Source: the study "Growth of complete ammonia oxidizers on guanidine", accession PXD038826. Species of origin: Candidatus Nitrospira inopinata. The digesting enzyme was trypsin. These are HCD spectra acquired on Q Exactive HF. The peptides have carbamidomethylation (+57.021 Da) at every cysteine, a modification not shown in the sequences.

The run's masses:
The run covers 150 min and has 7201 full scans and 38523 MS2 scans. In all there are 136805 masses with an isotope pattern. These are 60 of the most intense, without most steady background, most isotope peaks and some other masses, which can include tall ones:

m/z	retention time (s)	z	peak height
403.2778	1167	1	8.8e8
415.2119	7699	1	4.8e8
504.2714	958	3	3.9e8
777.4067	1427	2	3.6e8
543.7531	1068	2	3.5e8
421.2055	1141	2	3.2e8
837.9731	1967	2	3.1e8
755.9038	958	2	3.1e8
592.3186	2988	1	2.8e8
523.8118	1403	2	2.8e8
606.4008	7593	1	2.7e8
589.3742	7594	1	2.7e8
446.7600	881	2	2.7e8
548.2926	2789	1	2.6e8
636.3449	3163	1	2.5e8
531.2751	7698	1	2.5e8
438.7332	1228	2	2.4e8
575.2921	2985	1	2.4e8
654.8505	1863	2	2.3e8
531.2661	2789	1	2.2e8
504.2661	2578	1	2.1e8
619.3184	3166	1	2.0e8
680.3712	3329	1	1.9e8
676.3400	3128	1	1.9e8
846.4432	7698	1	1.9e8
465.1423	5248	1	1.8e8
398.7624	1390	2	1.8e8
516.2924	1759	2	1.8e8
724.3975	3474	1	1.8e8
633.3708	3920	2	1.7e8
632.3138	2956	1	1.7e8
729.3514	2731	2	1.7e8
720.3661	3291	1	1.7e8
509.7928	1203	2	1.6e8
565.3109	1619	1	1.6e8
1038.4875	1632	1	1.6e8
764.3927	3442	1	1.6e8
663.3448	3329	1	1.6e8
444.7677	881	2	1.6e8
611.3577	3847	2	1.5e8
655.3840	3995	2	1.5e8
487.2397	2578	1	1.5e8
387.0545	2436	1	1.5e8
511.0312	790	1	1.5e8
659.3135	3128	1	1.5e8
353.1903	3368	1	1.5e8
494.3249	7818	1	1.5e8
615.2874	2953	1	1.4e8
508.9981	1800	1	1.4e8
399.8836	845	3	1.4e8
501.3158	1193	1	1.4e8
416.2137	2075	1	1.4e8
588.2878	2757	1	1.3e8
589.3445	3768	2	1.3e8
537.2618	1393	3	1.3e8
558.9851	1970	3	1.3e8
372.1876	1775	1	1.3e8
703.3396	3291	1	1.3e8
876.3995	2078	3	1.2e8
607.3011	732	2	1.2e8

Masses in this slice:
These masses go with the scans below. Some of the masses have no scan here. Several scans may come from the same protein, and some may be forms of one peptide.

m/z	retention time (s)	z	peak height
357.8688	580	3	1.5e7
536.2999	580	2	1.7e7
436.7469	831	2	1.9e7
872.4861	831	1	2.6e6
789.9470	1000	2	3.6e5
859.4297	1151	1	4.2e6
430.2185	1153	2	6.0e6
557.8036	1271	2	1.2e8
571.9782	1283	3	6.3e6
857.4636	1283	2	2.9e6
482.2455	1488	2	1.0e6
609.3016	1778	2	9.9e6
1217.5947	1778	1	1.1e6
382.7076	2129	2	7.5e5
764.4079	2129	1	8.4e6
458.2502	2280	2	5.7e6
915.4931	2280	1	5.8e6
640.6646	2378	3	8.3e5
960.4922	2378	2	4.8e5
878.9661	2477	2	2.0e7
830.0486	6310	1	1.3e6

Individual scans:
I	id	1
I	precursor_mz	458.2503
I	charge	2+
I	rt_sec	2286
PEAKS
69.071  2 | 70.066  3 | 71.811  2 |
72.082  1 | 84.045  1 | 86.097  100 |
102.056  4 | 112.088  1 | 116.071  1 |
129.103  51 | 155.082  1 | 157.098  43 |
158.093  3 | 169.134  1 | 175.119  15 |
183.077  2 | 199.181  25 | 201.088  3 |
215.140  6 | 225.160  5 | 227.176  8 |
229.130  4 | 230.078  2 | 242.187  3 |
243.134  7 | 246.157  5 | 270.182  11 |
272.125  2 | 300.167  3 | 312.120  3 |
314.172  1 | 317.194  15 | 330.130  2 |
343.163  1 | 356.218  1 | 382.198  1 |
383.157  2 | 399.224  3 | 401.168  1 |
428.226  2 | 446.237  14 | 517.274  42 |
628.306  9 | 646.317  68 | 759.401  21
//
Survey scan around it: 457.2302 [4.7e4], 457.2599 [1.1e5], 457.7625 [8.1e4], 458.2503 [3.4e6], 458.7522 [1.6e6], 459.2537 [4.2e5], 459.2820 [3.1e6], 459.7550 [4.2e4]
Candidates:
1) (+43.01)-LIEAEAAR (prob. 90%)
Peak labels: 175.12 (y1), 246.16 (y2), 317.19 (y3), 446.24 (y4), 517.27 (y5), 646.32 (y6), 759.40 (y7), 157.10 (b1), 270.18 (b2), 399.22 (b3), 158.09 (y1-NH3), 229.13 (y2-NH3), 300.17 (y3-NH3), 428.23 (y4-H2O), 628.31 (y6-H2O), 129.10 (a1), 242.19 (a2), 183.08 (internal EA-H2O), 201.09 (internal EA), 215.14 (internal IE-CO), 243.13 (internal IE), 272.13 (internal AEA), 312.12 (internal EAE-H2O), 314.17 (internal IEA), 330.13 (internal EAE), 343.16 (internal AEAA), 401.17 (internal EAEA), 84.05 (Imm-E-H2O), 86.10 (Imm-L/I), 102.06 (Imm-E), 112.09 (Imm-R-NH3)

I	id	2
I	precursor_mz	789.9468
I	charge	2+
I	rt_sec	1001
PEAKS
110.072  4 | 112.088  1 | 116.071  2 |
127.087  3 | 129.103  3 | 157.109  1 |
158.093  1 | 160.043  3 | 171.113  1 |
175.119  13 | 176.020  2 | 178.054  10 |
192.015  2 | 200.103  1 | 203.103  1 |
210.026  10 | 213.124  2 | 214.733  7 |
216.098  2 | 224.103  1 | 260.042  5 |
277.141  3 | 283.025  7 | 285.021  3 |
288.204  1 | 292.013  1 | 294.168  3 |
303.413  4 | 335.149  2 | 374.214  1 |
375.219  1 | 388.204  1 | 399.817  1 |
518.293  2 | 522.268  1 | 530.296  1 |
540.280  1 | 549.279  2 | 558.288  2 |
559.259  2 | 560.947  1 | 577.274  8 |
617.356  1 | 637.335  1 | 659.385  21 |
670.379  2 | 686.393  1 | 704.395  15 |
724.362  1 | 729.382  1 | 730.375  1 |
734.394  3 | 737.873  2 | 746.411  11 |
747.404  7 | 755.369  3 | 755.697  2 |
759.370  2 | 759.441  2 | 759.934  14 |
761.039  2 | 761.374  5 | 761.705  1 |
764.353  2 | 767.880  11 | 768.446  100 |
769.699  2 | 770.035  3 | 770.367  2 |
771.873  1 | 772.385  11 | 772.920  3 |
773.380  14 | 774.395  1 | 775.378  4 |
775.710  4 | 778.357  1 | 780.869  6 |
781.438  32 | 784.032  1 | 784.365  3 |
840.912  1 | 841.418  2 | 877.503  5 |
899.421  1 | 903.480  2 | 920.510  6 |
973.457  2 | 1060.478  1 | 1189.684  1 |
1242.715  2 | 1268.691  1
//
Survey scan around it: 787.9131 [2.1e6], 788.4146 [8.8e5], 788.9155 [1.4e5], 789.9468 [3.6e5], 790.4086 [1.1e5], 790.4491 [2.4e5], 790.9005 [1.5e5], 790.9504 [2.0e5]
Candidates:
1) HRQLVK(+43.01)DGLVSQR (prob. 40%)
Peak labels: 175.12 (y1), 659.39 (y6), 294.17 (b2), 920.51 (b7), 1189.68 (b10), 157.11 (y1-H2O), 158.09 (y1-NH3), 1268.69 (y11-NH3), 277.14 (b2-NH3), 617.36 (b5-NH3), 903.48 (b7-NH3), 781.44 (prec-NH3^2), 110.07 (Imm-H), 112.09 (Imm-R-NH3)

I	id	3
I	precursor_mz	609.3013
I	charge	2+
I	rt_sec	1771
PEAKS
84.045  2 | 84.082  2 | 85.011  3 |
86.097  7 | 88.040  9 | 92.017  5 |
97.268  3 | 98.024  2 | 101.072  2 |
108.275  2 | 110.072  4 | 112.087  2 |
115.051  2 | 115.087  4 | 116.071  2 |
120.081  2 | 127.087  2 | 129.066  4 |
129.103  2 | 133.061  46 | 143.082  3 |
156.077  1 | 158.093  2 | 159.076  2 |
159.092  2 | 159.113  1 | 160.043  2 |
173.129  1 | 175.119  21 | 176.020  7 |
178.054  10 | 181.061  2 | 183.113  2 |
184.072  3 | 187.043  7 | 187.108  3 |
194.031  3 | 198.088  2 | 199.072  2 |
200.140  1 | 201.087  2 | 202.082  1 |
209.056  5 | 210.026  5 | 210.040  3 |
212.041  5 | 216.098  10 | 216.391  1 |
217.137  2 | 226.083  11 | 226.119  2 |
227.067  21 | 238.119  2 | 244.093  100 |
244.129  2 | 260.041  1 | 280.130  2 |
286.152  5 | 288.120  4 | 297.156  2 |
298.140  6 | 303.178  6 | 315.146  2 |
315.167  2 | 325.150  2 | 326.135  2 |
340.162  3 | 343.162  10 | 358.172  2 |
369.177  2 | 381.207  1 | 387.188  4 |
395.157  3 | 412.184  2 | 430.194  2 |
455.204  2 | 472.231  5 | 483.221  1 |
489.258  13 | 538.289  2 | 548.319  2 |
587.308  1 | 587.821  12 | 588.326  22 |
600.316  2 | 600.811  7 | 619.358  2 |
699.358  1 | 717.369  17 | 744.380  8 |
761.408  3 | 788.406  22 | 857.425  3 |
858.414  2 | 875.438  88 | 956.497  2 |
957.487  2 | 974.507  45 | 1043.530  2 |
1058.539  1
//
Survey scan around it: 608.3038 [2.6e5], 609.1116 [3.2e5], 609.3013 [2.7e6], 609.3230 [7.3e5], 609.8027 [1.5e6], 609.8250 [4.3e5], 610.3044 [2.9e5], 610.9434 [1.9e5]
Candidates:
1) DQVSAEVWQR (prob. 99%)
Peak labels: 175.12 (y1), 303.18 (y2), 489.26 (y3), 588.33 (y4), 717.37 (y5), 788.41 (y6), 875.44 (y7), 974.51 (y8), 244.09 (b2), 343.16 (b3), 430.19 (b4), 158.09 (y1-NH3), 286.15 (y2-NH3), 472.23 (y3-NH3), 699.36 (y5-H2O), 857.43 (y7-H2O), 858.41 (y7-NH3), 956.50 (y8-H2O), 957.49 (y8-NH3), 226.08 (b2-H2O), 227.07 (b2-NH3), 325.15 (b3-H2O), 326.14 (b3-NH3), 412.18 (b4-H2O), 483.22 (b5-H2O), 88.04 (a1), 216.10 (a2), 315.17 (a3), 159.08 (internal SA), 159.11 (internal VS-CO), 187.11 (internal VS), 201.09 (internal AE), 288.12 (internal SAE), 315.15 (internal WQ), 387.19 (internal VSAE), 84.05 (Imm-E-H2O), 101.07 (Imm-Q), 112.09 (Imm-R-NH3), 159.09 (Imm-W)

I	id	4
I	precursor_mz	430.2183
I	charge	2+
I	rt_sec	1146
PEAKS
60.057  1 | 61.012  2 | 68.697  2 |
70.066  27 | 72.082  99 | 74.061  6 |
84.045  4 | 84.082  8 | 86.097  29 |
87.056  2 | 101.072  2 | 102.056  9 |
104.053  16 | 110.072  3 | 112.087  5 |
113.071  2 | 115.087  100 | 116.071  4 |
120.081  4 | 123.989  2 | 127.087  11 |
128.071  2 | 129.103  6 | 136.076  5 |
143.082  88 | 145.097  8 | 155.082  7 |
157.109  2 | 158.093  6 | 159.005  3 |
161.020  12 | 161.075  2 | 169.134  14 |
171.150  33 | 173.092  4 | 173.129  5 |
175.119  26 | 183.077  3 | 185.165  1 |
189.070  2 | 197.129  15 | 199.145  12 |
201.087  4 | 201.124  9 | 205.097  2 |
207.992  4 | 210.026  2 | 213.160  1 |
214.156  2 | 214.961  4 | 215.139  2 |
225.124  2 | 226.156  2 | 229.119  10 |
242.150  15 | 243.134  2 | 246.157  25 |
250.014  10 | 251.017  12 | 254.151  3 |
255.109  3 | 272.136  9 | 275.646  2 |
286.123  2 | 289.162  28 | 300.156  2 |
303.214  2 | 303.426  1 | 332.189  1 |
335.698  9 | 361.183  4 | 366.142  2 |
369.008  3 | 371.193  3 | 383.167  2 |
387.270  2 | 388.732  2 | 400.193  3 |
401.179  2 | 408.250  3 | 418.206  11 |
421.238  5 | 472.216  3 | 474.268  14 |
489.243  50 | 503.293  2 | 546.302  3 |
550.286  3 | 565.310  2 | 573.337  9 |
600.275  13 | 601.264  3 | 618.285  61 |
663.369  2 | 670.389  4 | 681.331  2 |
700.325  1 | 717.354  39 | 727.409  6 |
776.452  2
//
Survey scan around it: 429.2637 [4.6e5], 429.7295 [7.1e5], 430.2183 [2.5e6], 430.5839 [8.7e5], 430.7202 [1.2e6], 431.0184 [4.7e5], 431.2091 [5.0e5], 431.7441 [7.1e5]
Candidates:
1) (+43.01)-VVEAENR (prob. 85%)
Peak labels: 175.12 (y1), 289.16 (y2), 418.21 (y3), 489.24 (y4), 618.29 (y5), 717.35 (y6), 143.08 (b1), 242.15 (b2), 371.19 (b3), 157.11 (y1-H2O), 158.09 (y1-NH3), 272.14 (y2-NH3), 400.19 (y3-H2O), 401.18 (y3-NH3), 472.22 (y4-NH3), 600.28 (y5-H2O), 601.26 (y5-NH3), 700.33 (y6-NH3), 115.09 (a1), 214.16 (a2), 173.09 (internal EA-CO), 183.08 (internal EA-H2O), 201.09 (internal EA), 201.12 (internal VE-CO), 229.12 (internal VE), 300.16 (internal VEA), 72.08 (Imm-V), 84.05 (Imm-E-H2O), 87.06 (Imm-N), 102.06 (Imm-E), 112.09 (Imm-R-NH3)

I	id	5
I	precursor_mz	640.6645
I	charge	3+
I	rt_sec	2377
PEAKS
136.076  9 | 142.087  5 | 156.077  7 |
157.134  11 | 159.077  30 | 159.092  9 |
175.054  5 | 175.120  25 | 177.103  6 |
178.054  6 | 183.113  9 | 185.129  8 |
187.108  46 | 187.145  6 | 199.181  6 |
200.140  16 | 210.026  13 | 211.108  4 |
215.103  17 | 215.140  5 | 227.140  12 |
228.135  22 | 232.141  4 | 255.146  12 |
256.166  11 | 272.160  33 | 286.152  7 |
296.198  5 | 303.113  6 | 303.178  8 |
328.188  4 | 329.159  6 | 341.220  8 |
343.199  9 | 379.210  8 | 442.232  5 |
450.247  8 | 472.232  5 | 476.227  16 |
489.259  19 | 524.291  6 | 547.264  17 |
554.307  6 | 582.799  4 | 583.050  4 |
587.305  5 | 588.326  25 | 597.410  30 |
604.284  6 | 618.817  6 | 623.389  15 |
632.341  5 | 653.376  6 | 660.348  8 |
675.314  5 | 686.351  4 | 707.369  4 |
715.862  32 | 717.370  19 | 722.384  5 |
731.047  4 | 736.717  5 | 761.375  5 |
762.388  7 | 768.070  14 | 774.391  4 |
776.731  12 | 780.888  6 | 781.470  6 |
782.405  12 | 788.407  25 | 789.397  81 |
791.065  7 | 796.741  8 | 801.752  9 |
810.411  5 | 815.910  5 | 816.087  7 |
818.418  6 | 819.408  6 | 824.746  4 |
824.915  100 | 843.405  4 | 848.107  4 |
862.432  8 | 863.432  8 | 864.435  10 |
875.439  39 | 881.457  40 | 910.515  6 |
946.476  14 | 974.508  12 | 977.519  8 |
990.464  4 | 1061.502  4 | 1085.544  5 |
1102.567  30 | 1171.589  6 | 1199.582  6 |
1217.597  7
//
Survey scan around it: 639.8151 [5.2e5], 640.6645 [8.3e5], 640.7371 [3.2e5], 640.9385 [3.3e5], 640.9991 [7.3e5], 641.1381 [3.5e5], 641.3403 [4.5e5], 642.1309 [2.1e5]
Compared with scan 3, the neutral mass is about 702.38 Da heavier. The peaks in common include that scan's y1, y2, y3, y4, y5, y6, y7 and y8. Moved by the same mass: that scan's b2 to 946.48 (b9 here).
Candidates:
1) SALAFGRDQVSAEVWQR (prob. 99%)
Peak labels: 175.12 (y1), 303.18 (y2), 489.26 (y3), 588.33 (y4), 717.37 (y5), 788.41 (y6), 875.44 (y7), 974.51 (y8), 1102.57 (y9), 1217.60 (y10), 715.86 (y12^2), 789.40 (y13^2), 824.92 (y14^2), 881.46 (y15^2), 159.08 (b2), 272.16 (b3), 343.20 (b4), 818.42 (b8), 946.48 (b9), 286.15 (y2-NH3), 472.23 (y3-NH3), 1085.54 (y9-NH3), 1199.58 (y10-H2O), 780.89 (y13-NH3^2), 815.91 (y14-H2O^2), 864.44 (b16-H2O^2), 157.13 (internal AL-CO), 185.13 (internal AL), 187.11 (internal VS), 200.14 (internal QV-CO), 228.14 (internal QV), 256.17 (internal ALA), 329.16 (internal GRD), 476.23 (internal FGRD), 159.09 (Imm-W)

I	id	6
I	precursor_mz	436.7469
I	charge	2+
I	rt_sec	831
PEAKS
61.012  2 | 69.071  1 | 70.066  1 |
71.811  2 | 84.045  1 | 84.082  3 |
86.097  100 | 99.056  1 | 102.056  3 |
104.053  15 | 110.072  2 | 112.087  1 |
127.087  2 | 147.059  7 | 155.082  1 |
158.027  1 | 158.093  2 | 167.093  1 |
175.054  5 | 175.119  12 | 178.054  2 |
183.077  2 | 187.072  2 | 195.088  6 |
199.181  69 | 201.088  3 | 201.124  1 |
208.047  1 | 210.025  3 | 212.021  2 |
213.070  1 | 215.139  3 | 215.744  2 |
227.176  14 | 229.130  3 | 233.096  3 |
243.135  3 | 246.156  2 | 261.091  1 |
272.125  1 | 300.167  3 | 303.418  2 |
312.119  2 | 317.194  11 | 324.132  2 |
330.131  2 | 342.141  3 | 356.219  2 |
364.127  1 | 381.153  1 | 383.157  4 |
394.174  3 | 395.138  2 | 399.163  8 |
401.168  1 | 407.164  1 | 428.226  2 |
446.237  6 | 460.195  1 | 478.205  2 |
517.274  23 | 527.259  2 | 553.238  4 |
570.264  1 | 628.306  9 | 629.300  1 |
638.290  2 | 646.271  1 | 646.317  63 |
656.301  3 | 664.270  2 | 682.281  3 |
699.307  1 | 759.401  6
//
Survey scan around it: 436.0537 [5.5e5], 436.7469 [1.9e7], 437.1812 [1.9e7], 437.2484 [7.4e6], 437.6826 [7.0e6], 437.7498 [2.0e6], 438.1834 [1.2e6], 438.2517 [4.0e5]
Against scan 1, this peptide measures about 43.01 Da lighter. Shared peaks include scan 1's y1, y2, y3, y4, y5, y6 and y7. Shifted by that mass: scan 1's b2 to 227.18, b3 to 356.22.
Candidates:
1) LIEAEAAR (prob. 99%)
Peak labels: 175.12 (y1), 246.16 (y2), 317.19 (y3), 446.24 (y4), 517.27 (y5), 646.32 (y6), 759.40 (y7), 227.18 (b2), 356.22 (b3), 158.09 (y1-NH3), 229.13 (y2-NH3), 300.17 (y3-NH3), 428.23 (y4-H2O), 628.31 (y6-H2O), 199.18 (a2), 183.08 (internal EA-H2O), 201.09 (internal EA), 215.14 (internal IE-CO), 243.14 (internal IE), 272.13 (internal AEA), 312.12 (internal EAE-H2O), 330.13 (internal EAE), 401.17 (internal EAEA), 84.05 (Imm-E-H2O), 86.10 (Imm-L/I), 102.06 (Imm-E), 112.09 (Imm-R-NH3)

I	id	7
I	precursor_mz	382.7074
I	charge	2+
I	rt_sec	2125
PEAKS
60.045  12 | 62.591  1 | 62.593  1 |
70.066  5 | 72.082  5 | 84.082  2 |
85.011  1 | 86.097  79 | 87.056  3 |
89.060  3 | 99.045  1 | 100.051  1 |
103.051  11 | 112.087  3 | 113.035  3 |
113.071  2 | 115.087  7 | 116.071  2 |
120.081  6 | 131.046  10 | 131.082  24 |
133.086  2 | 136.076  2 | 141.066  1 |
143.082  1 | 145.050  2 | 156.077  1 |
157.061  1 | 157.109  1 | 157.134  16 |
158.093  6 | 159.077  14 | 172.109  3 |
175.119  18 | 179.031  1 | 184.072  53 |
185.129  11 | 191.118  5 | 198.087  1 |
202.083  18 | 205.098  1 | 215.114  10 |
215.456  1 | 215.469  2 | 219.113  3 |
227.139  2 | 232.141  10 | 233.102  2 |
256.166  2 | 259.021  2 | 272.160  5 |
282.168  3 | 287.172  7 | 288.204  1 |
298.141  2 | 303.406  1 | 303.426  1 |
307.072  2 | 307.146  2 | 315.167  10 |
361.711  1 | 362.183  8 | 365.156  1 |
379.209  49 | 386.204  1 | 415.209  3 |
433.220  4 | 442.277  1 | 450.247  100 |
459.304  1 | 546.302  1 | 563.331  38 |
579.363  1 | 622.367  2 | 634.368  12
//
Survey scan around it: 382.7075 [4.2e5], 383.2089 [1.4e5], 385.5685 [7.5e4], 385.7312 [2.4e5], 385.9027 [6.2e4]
Candidates:
1) (+43.01)-SALAFGR (prob. 90%)
Peak labels: 175.12 (y1), 232.14 (y2), 379.21 (y3), 450.25 (y4), 563.33 (y5), 282.17 (y5^2), 634.37 (y6), 131.05 (b1), 202.08 (b2), 315.17 (b3), 386.20 (b4), 157.11 (y1-H2O), 158.09 (y1-NH3), 215.11 (y2-NH3), 362.18 (y3-NH3), 433.22 (y4-NH3), 546.30 (y5-NH3), 184.07 (b2-H2O), 103.05 (a1), 287.17 (a3), 157.13 (internal AL-CO), 185.13 (internal AL), 191.12 (internal AF-CO), 205.10 (internal FG), 219.11 (internal AF), 256.17 (internal ALA), 60.05 (Imm-S), 86.10 (Imm-L/I), 112.09 (Imm-R-NH3), 120.08 (Imm-F)

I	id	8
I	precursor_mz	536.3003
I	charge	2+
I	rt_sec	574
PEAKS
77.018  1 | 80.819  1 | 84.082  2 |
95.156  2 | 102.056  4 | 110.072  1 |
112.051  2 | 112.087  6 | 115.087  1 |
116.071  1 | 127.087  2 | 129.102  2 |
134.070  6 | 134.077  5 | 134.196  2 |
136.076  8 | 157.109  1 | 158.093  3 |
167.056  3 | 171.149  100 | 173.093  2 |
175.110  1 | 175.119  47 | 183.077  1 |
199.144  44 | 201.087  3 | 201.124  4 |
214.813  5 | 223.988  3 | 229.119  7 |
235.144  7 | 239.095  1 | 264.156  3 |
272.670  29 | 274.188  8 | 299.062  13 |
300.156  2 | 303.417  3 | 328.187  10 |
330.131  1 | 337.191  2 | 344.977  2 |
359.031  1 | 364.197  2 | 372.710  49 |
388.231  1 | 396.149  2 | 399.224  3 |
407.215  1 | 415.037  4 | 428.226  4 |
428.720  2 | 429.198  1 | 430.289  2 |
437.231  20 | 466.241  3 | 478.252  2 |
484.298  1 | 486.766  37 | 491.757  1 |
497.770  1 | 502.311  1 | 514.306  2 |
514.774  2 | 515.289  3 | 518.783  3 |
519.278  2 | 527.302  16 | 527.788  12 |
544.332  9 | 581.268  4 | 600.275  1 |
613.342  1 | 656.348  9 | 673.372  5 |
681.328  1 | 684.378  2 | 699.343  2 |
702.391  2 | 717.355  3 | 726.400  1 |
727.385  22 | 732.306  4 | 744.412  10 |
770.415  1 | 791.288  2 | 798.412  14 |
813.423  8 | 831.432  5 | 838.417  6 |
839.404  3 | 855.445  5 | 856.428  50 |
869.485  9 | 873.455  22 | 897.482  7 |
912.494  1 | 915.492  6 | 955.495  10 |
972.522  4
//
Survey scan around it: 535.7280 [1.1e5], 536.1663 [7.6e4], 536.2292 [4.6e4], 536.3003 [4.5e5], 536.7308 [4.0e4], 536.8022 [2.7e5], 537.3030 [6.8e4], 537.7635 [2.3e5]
Candidates:
1) VVEAENRVR (prob. 99%)
Peak labels: 175.12 (y1), 274.19 (y2), 430.29 (y3), 544.33 (y4), 272.67 (y4^2), 673.37 (y5), 337.19 (y5^2), 744.41 (y6), 372.71 (y6^2), 873.46 (y7), 437.23 (y7^2), 972.52 (y8), 486.77 (y8^2), 199.14 (b2), 328.19 (b3), 399.22 (b4), 798.41 (b7), 897.48 (b8), 157.11 (y1-H2O), 158.09 (y1-NH3), 264.16 (y4-NH3^2), 656.35 (y5-NH3), 726.40 (y6-H2O), 727.39 (y6-NH3), 364.20 (y6-NH3^2), 855.45 (y7-H2O), 856.43 (y7-NH3), 428.23 (y7-H2O^2), 428.72 (y7-NH3^2), 955.50 (y8-NH3), 478.25 (y8-NH3^2), 171.15 (a2), 770.42 (a7), 869.49 (a8), 527.79 (prec-NH3^2), 173.09 (internal EA-CO), 183.08 (internal EA-H2O), 201.09 (internal EA), 201.12 (internal VE-CO), 229.12 (internal VE), 300.16 (internal VEA), 330.13 (internal EAE), 429.20 (internal VEAE), 102.06 (Imm-E), 112.09 (Imm-R-NH3)

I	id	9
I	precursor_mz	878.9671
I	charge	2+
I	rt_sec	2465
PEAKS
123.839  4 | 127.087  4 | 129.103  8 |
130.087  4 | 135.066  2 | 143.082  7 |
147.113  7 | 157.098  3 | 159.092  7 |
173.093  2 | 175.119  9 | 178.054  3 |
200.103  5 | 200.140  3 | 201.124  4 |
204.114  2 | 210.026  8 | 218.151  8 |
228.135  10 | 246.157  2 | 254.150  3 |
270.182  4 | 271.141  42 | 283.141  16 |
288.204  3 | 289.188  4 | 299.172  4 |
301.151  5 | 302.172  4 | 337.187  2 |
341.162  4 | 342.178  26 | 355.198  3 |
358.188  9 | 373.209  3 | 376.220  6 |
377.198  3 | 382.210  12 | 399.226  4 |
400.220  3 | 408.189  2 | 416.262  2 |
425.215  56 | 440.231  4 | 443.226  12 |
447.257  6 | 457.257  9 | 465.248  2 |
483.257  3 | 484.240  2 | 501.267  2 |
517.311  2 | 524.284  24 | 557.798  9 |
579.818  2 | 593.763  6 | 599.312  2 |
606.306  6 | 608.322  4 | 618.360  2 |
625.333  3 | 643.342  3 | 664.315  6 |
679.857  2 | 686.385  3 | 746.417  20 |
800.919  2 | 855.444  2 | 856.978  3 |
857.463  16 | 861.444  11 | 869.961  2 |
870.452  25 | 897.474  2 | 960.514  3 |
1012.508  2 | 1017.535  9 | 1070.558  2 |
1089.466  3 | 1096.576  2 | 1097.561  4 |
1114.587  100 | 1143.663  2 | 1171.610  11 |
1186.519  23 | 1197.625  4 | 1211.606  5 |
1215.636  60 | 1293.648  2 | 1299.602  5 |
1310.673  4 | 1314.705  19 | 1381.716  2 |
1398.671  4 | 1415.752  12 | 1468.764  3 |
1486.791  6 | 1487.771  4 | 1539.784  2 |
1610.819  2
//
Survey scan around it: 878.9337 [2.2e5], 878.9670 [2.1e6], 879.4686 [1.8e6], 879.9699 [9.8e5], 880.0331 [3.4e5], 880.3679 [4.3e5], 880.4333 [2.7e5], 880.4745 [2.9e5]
Relative to scan 1, the neutral mass is about 841.43 Da heavier. Recurring here: that scan's b1, b2 and b3.
Candidates:
1) (+43.01)-LIEAEAARDQAVASAAK (prob. 75%)
Peak labels: 147.11 (y1), 218.15 (y2), 289.19 (y3), 376.22 (y4), 447.26 (y5), 579.82 (y12^2), 679.86 (y14^2), 800.92 (y16^2), 157.10 (b1), 270.18 (b2), 399.23 (b3), 897.47 (b8), 1012.51 (b9), 1211.61 (b11), 606.31 (b11^2), 1310.67 (b12), 1381.72 (b13), 1539.78 (b15), 1610.82 (b16), 130.09 (y1-NH3), 200.14 (y2-H2O), 201.12 (y2-NH3), 1070.56 (y11-NH3), 1293.65 (b12-NH3), 129.10 (a1), 869.96 (prec-H2O^2), 870.45 (prec-NH3^2)

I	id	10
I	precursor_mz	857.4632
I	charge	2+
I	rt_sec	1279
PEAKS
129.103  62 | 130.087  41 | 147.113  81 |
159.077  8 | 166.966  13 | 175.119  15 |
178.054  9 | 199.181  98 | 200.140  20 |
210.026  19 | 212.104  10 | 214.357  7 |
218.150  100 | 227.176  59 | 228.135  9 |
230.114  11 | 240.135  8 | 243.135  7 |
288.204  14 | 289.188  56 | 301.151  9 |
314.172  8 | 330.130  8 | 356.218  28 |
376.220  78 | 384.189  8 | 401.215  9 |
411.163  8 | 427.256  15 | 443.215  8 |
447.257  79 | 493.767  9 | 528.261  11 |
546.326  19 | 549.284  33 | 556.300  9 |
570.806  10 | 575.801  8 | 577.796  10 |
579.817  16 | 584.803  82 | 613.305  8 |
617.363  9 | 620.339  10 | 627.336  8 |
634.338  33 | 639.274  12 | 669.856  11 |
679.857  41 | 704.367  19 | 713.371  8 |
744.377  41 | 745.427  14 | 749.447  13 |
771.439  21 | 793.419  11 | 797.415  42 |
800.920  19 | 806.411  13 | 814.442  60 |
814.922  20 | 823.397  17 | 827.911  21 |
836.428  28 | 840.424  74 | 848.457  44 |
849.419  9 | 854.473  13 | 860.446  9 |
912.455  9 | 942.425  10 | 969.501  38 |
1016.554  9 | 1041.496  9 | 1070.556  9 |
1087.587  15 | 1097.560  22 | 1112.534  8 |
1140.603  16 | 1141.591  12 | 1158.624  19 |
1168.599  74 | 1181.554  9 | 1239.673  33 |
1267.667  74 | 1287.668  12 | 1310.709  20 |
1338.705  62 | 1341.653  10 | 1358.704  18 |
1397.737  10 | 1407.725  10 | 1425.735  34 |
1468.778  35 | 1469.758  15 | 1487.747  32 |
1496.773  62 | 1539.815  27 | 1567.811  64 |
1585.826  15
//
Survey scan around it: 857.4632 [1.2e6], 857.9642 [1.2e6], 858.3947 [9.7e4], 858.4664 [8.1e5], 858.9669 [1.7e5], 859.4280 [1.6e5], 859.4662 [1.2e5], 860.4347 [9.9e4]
Compared with scan 6, this peptide measures about 841.43 Da heavier. Shared peaks include that scan's b2 and b3. Shifted by that mass: scan 6's y1 to 1016.55 (y10 here), y2 to 1087.59 (y11 here), y3 to 1158.62 (y12 here), y4 to 1287.67 (y13 here), y5 to 1358.70 (y14 here).
Candidates:
1) LIEAEAARDQAVASAAK (prob. 99%)
Peak labels: 147.11 (y1), 218.15 (y2), 289.19 (y3), 376.22 (y4), 447.26 (y5), 546.33 (y6), 617.36 (y7), 745.43 (y8), 860.45 (y9), 1016.55 (y10), 1087.59 (y11), 1158.62 (y12), 579.82 (y12^2), 1287.67 (y13), 1358.70 (y14), 679.86 (y14^2), 1487.75 (y15), 744.38 (y15^2), 800.92 (y16^2), 227.18 (b2), 356.22 (b3), 427.26 (b4), 556.30 (b5), 627.34 (b6), 854.47 (b8), 969.50 (b9), 1097.56 (b10), 549.28 (b10^2), 1168.60 (b11), 584.80 (b11^2), 1267.67 (b12), 634.34 (b12^2), 1338.71 (b13), 669.86 (b13^2), 1425.74 (b14), 713.37 (b14^2), 1496.77 (b15), 1567.81 (b16), 129.10 (y1-H2O), 130.09 (y1-NH3), 200.14 (y2-H2O), 1070.56 (y11-NH3), 1141.59 (y12-NH3), 570.81 (y12-H2O^2), 575.80 (b11-H2O^2), 1407.73 (b14-H2O), 704.37 (b14-H2O^2), 199.18 (a2), 1140.60 (a11), 1239.67 (a12), 1310.71 (a13), 1397.74 (a14), 1468.78 (a15), 1539.82 (a16), 848.46 (prec-H2O^2), 159.08 (internal AS), 212.10 (internal ASA-H2O), 230.11 (internal ASA), 243.14 (internal IE), 301.15 (internal ASAA), 314.17 (internal IEA), 330.13 (internal EAE), 443.22 (internal IEAE)

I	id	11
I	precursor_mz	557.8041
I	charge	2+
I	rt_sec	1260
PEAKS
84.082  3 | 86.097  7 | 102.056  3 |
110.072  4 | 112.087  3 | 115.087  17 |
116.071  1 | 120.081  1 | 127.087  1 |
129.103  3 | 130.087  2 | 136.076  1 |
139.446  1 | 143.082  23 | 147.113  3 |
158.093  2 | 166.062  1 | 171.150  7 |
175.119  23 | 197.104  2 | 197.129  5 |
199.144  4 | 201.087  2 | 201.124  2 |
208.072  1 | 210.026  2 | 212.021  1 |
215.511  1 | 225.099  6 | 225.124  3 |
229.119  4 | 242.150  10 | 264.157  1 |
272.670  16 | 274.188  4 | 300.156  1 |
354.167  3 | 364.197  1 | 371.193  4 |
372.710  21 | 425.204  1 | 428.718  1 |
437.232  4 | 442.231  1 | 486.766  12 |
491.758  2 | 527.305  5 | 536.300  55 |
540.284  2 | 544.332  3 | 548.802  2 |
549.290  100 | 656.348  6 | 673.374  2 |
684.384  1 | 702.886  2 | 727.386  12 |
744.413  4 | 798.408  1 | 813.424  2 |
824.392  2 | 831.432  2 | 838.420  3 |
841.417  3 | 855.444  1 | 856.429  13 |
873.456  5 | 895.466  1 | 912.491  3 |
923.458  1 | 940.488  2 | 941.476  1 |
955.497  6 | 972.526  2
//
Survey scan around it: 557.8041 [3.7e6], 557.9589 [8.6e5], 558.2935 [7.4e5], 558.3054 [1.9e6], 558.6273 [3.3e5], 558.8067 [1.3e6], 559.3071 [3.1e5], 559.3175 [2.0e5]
Relative to scan 8, the neutral mass is about 43.01 Da heavier. The peaks in common include that scan's y4^2, y5, y6, y6^2, y7, y7^2, y8 and y8^2. Shifted by that mass: that scan's b2 to 242.15, b3 to 371.19, b4 to 442.23, b7 to 841.42, b8 to 940.49.
Candidates:
1) (+43.01)-VVEAENRVR (prob. 85%)
Peak labels: 175.12 (y1), 274.19 (y2), 544.33 (y4), 272.67 (y4^2), 673.37 (y5), 744.41 (y6), 372.71 (y6^2), 873.46 (y7), 437.23 (y7^2), 972.53 (y8), 486.77 (y8^2), 143.08 (b1), 242.15 (b2), 371.19 (b3), 442.23 (b4), 841.42 (b7), 940.49 (b8), 158.09 (y1-NH3), 527.31 (y4-NH3), 264.16 (y4-NH3^2), 656.35 (y5-NH3), 727.39 (y6-NH3), 364.20 (y6-NH3^2), 855.44 (y7-H2O), 856.43 (y7-NH3), 428.72 (y7-NH3^2), 955.50 (y8-NH3), 824.39 (b7-NH3), 923.46 (b8-NH3), 115.09 (a1), 813.42 (a7), 912.49 (a8), 548.80 (prec-H2O^2), 549.29 (prec-NH3^2), 201.09 (internal EA), 201.12 (internal VE-CO), 229.12 (internal VE), 300.16 (internal VEA), 102.06 (Imm-E), 112.09 (Imm-R-NH3)

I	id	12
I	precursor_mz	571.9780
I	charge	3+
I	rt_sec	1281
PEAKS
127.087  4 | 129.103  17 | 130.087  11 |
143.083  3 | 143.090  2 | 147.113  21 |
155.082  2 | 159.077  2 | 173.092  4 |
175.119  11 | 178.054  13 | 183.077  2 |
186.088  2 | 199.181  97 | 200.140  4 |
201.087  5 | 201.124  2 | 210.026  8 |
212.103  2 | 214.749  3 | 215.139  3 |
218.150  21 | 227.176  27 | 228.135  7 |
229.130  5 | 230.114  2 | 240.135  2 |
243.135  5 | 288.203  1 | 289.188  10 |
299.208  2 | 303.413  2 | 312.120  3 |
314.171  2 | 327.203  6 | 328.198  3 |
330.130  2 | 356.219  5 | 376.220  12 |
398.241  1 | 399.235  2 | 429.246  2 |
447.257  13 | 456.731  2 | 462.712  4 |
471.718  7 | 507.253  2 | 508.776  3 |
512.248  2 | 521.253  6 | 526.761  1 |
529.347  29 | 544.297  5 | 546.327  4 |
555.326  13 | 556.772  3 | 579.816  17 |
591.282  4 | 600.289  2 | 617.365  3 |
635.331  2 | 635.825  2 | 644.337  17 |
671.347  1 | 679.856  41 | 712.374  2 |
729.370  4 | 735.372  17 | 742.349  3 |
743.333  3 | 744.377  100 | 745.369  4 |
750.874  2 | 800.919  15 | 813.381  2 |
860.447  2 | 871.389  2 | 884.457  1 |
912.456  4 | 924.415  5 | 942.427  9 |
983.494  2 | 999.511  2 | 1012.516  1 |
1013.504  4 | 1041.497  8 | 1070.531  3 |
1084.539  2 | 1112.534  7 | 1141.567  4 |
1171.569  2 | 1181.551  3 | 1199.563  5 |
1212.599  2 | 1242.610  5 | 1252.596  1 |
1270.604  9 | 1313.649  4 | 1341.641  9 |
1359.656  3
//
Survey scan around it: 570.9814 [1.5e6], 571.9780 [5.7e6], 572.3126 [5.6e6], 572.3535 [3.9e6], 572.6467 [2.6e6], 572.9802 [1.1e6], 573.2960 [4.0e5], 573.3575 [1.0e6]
Same neutral mass as scan 10, in a different charge state and at about the same time. The peaks in common include that scan's y5, y6, y7, y9, y12^2, y14^2, y15^2 and y16^2.
Candidates:
1) LIEAEAARDQAVASAAK (prob. 99%)
Peak labels: 147.11 (y1), 218.15 (y2), 289.19 (y3), 376.22 (y4), 447.26 (y5), 546.33 (y6), 617.37 (y7), 860.45 (y9), 508.78 (y10^2), 544.30 (y11^2), 579.82 (y12^2), 644.34 (y13^2), 679.86 (y14^2), 744.38 (y15^2), 800.92 (y16^2), 227.18 (b2), 356.22 (b3), 129.10 (y1-H2O), 130.09 (y1-NH3), 200.14 (y2-H2O), 201.12 (y2-NH3), 429.25 (y5-H2O), 635.33 (y13-H2O^2), 635.83 (y13-NH3^2), 671.35 (y14-NH3^2), 735.37 (y15-H2O^2), 199.18 (a2), 143.08 (internal AA), 159.08 (internal AS), 173.09 (internal EA-CO), 183.08 (internal EA-H2O), 201.09 (internal EA), 212.10 (internal ASA-H2O), 215.14 (internal IE-CO), 230.11 (internal ASA), 243.14 (internal IE), 312.12 (internal EAE-H2O), 314.17 (internal IEA), 330.13 (internal EAE)

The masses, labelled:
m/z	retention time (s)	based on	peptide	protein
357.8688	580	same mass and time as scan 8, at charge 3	VVEAENRVR	Putative Efflux transporter, membrane fusion protein (A0A0S4KQK5)
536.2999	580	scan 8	VVEAENRVR	Putative Efflux transporter, membrane fusion protein (A0A0S4KQK5)
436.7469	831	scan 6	LIEAEAAR	Putative Efflux transporter, membrane fusion protein (A0A0S4KQK5)
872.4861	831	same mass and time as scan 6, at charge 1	LIEAEAAR	Putative Efflux transporter, membrane fusion protein (A0A0S4KQK5)
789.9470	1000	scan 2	HRQLVK(+43.01)DGLVSQR (only a guess)	Putative Efflux transporter, membrane fusion protein (A0A0S4KQK5), if the peptide is right
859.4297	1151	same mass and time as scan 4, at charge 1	(+43.01)-VVEAENR	Putative Efflux transporter, membrane fusion protein (A0A0S4KQK5)
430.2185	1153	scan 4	(+43.01)-VVEAENR	Putative Efflux transporter, membrane fusion protein (A0A0S4KQK5)
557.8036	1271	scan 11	(+43.01)-VVEAENRVR	Putative Efflux transporter, membrane fusion protein (A0A0S4KQK5)
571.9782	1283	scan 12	LIEAEAARDQAVASAAK	Putative Efflux transporter, membrane fusion protein (A0A0S4KQK5)
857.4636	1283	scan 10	LIEAEAARDQAVASAAK	Putative Efflux transporter, membrane fusion protein (A0A0S4KQK5)
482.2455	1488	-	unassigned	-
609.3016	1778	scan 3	DQVSAEVWQR	Putative Efflux transporter, membrane fusion protein (A0A0S4KQK5)
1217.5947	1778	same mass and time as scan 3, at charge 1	DQVSAEVWQR	Putative Efflux transporter, membrane fusion protein (A0A0S4KQK5)
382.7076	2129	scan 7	(+43.01)-SALAFGR	Putative Efflux transporter, membrane fusion protein (A0A0S4KQK5)
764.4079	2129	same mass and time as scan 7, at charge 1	(+43.01)-SALAFGR	Putative Efflux transporter, membrane fusion protein (A0A0S4KQK5)
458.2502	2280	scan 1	(+43.01)-LIEAEAAR	Putative Efflux transporter, membrane fusion protein (A0A0S4KQK5)
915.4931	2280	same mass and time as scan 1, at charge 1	(+43.01)-LIEAEAAR	Putative Efflux transporter, membrane fusion protein (A0A0S4KQK5)
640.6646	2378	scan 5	SALAFGRDQVSAEVWQR	Putative Efflux transporter, membrane fusion protein (A0A0S4KQK5)
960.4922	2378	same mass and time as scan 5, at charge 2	SALAFGRDQVSAEVWQR	Putative Efflux transporter, membrane fusion protein (A0A0S4KQK5)
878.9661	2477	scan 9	(+43.01)-LIEAEAARDQAVASAAK (uncertain)	Putative Efflux transporter, membrane fusion protein (A0A0S4KQK5), if the peptide is right
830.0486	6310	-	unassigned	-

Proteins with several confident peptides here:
- Scans 1, 3, 4, 5, 6, 7, 8, 10, 11 and 12: 7 peptides of Putative Efflux transporter, membrane fusion protein (NITINOP_0488, A0A0S4KQK5, Candidatus Nitrospira). These scans cover residues 180-188 and 254-287 of its 480 residues. Scans 2 and 9 may belong here too.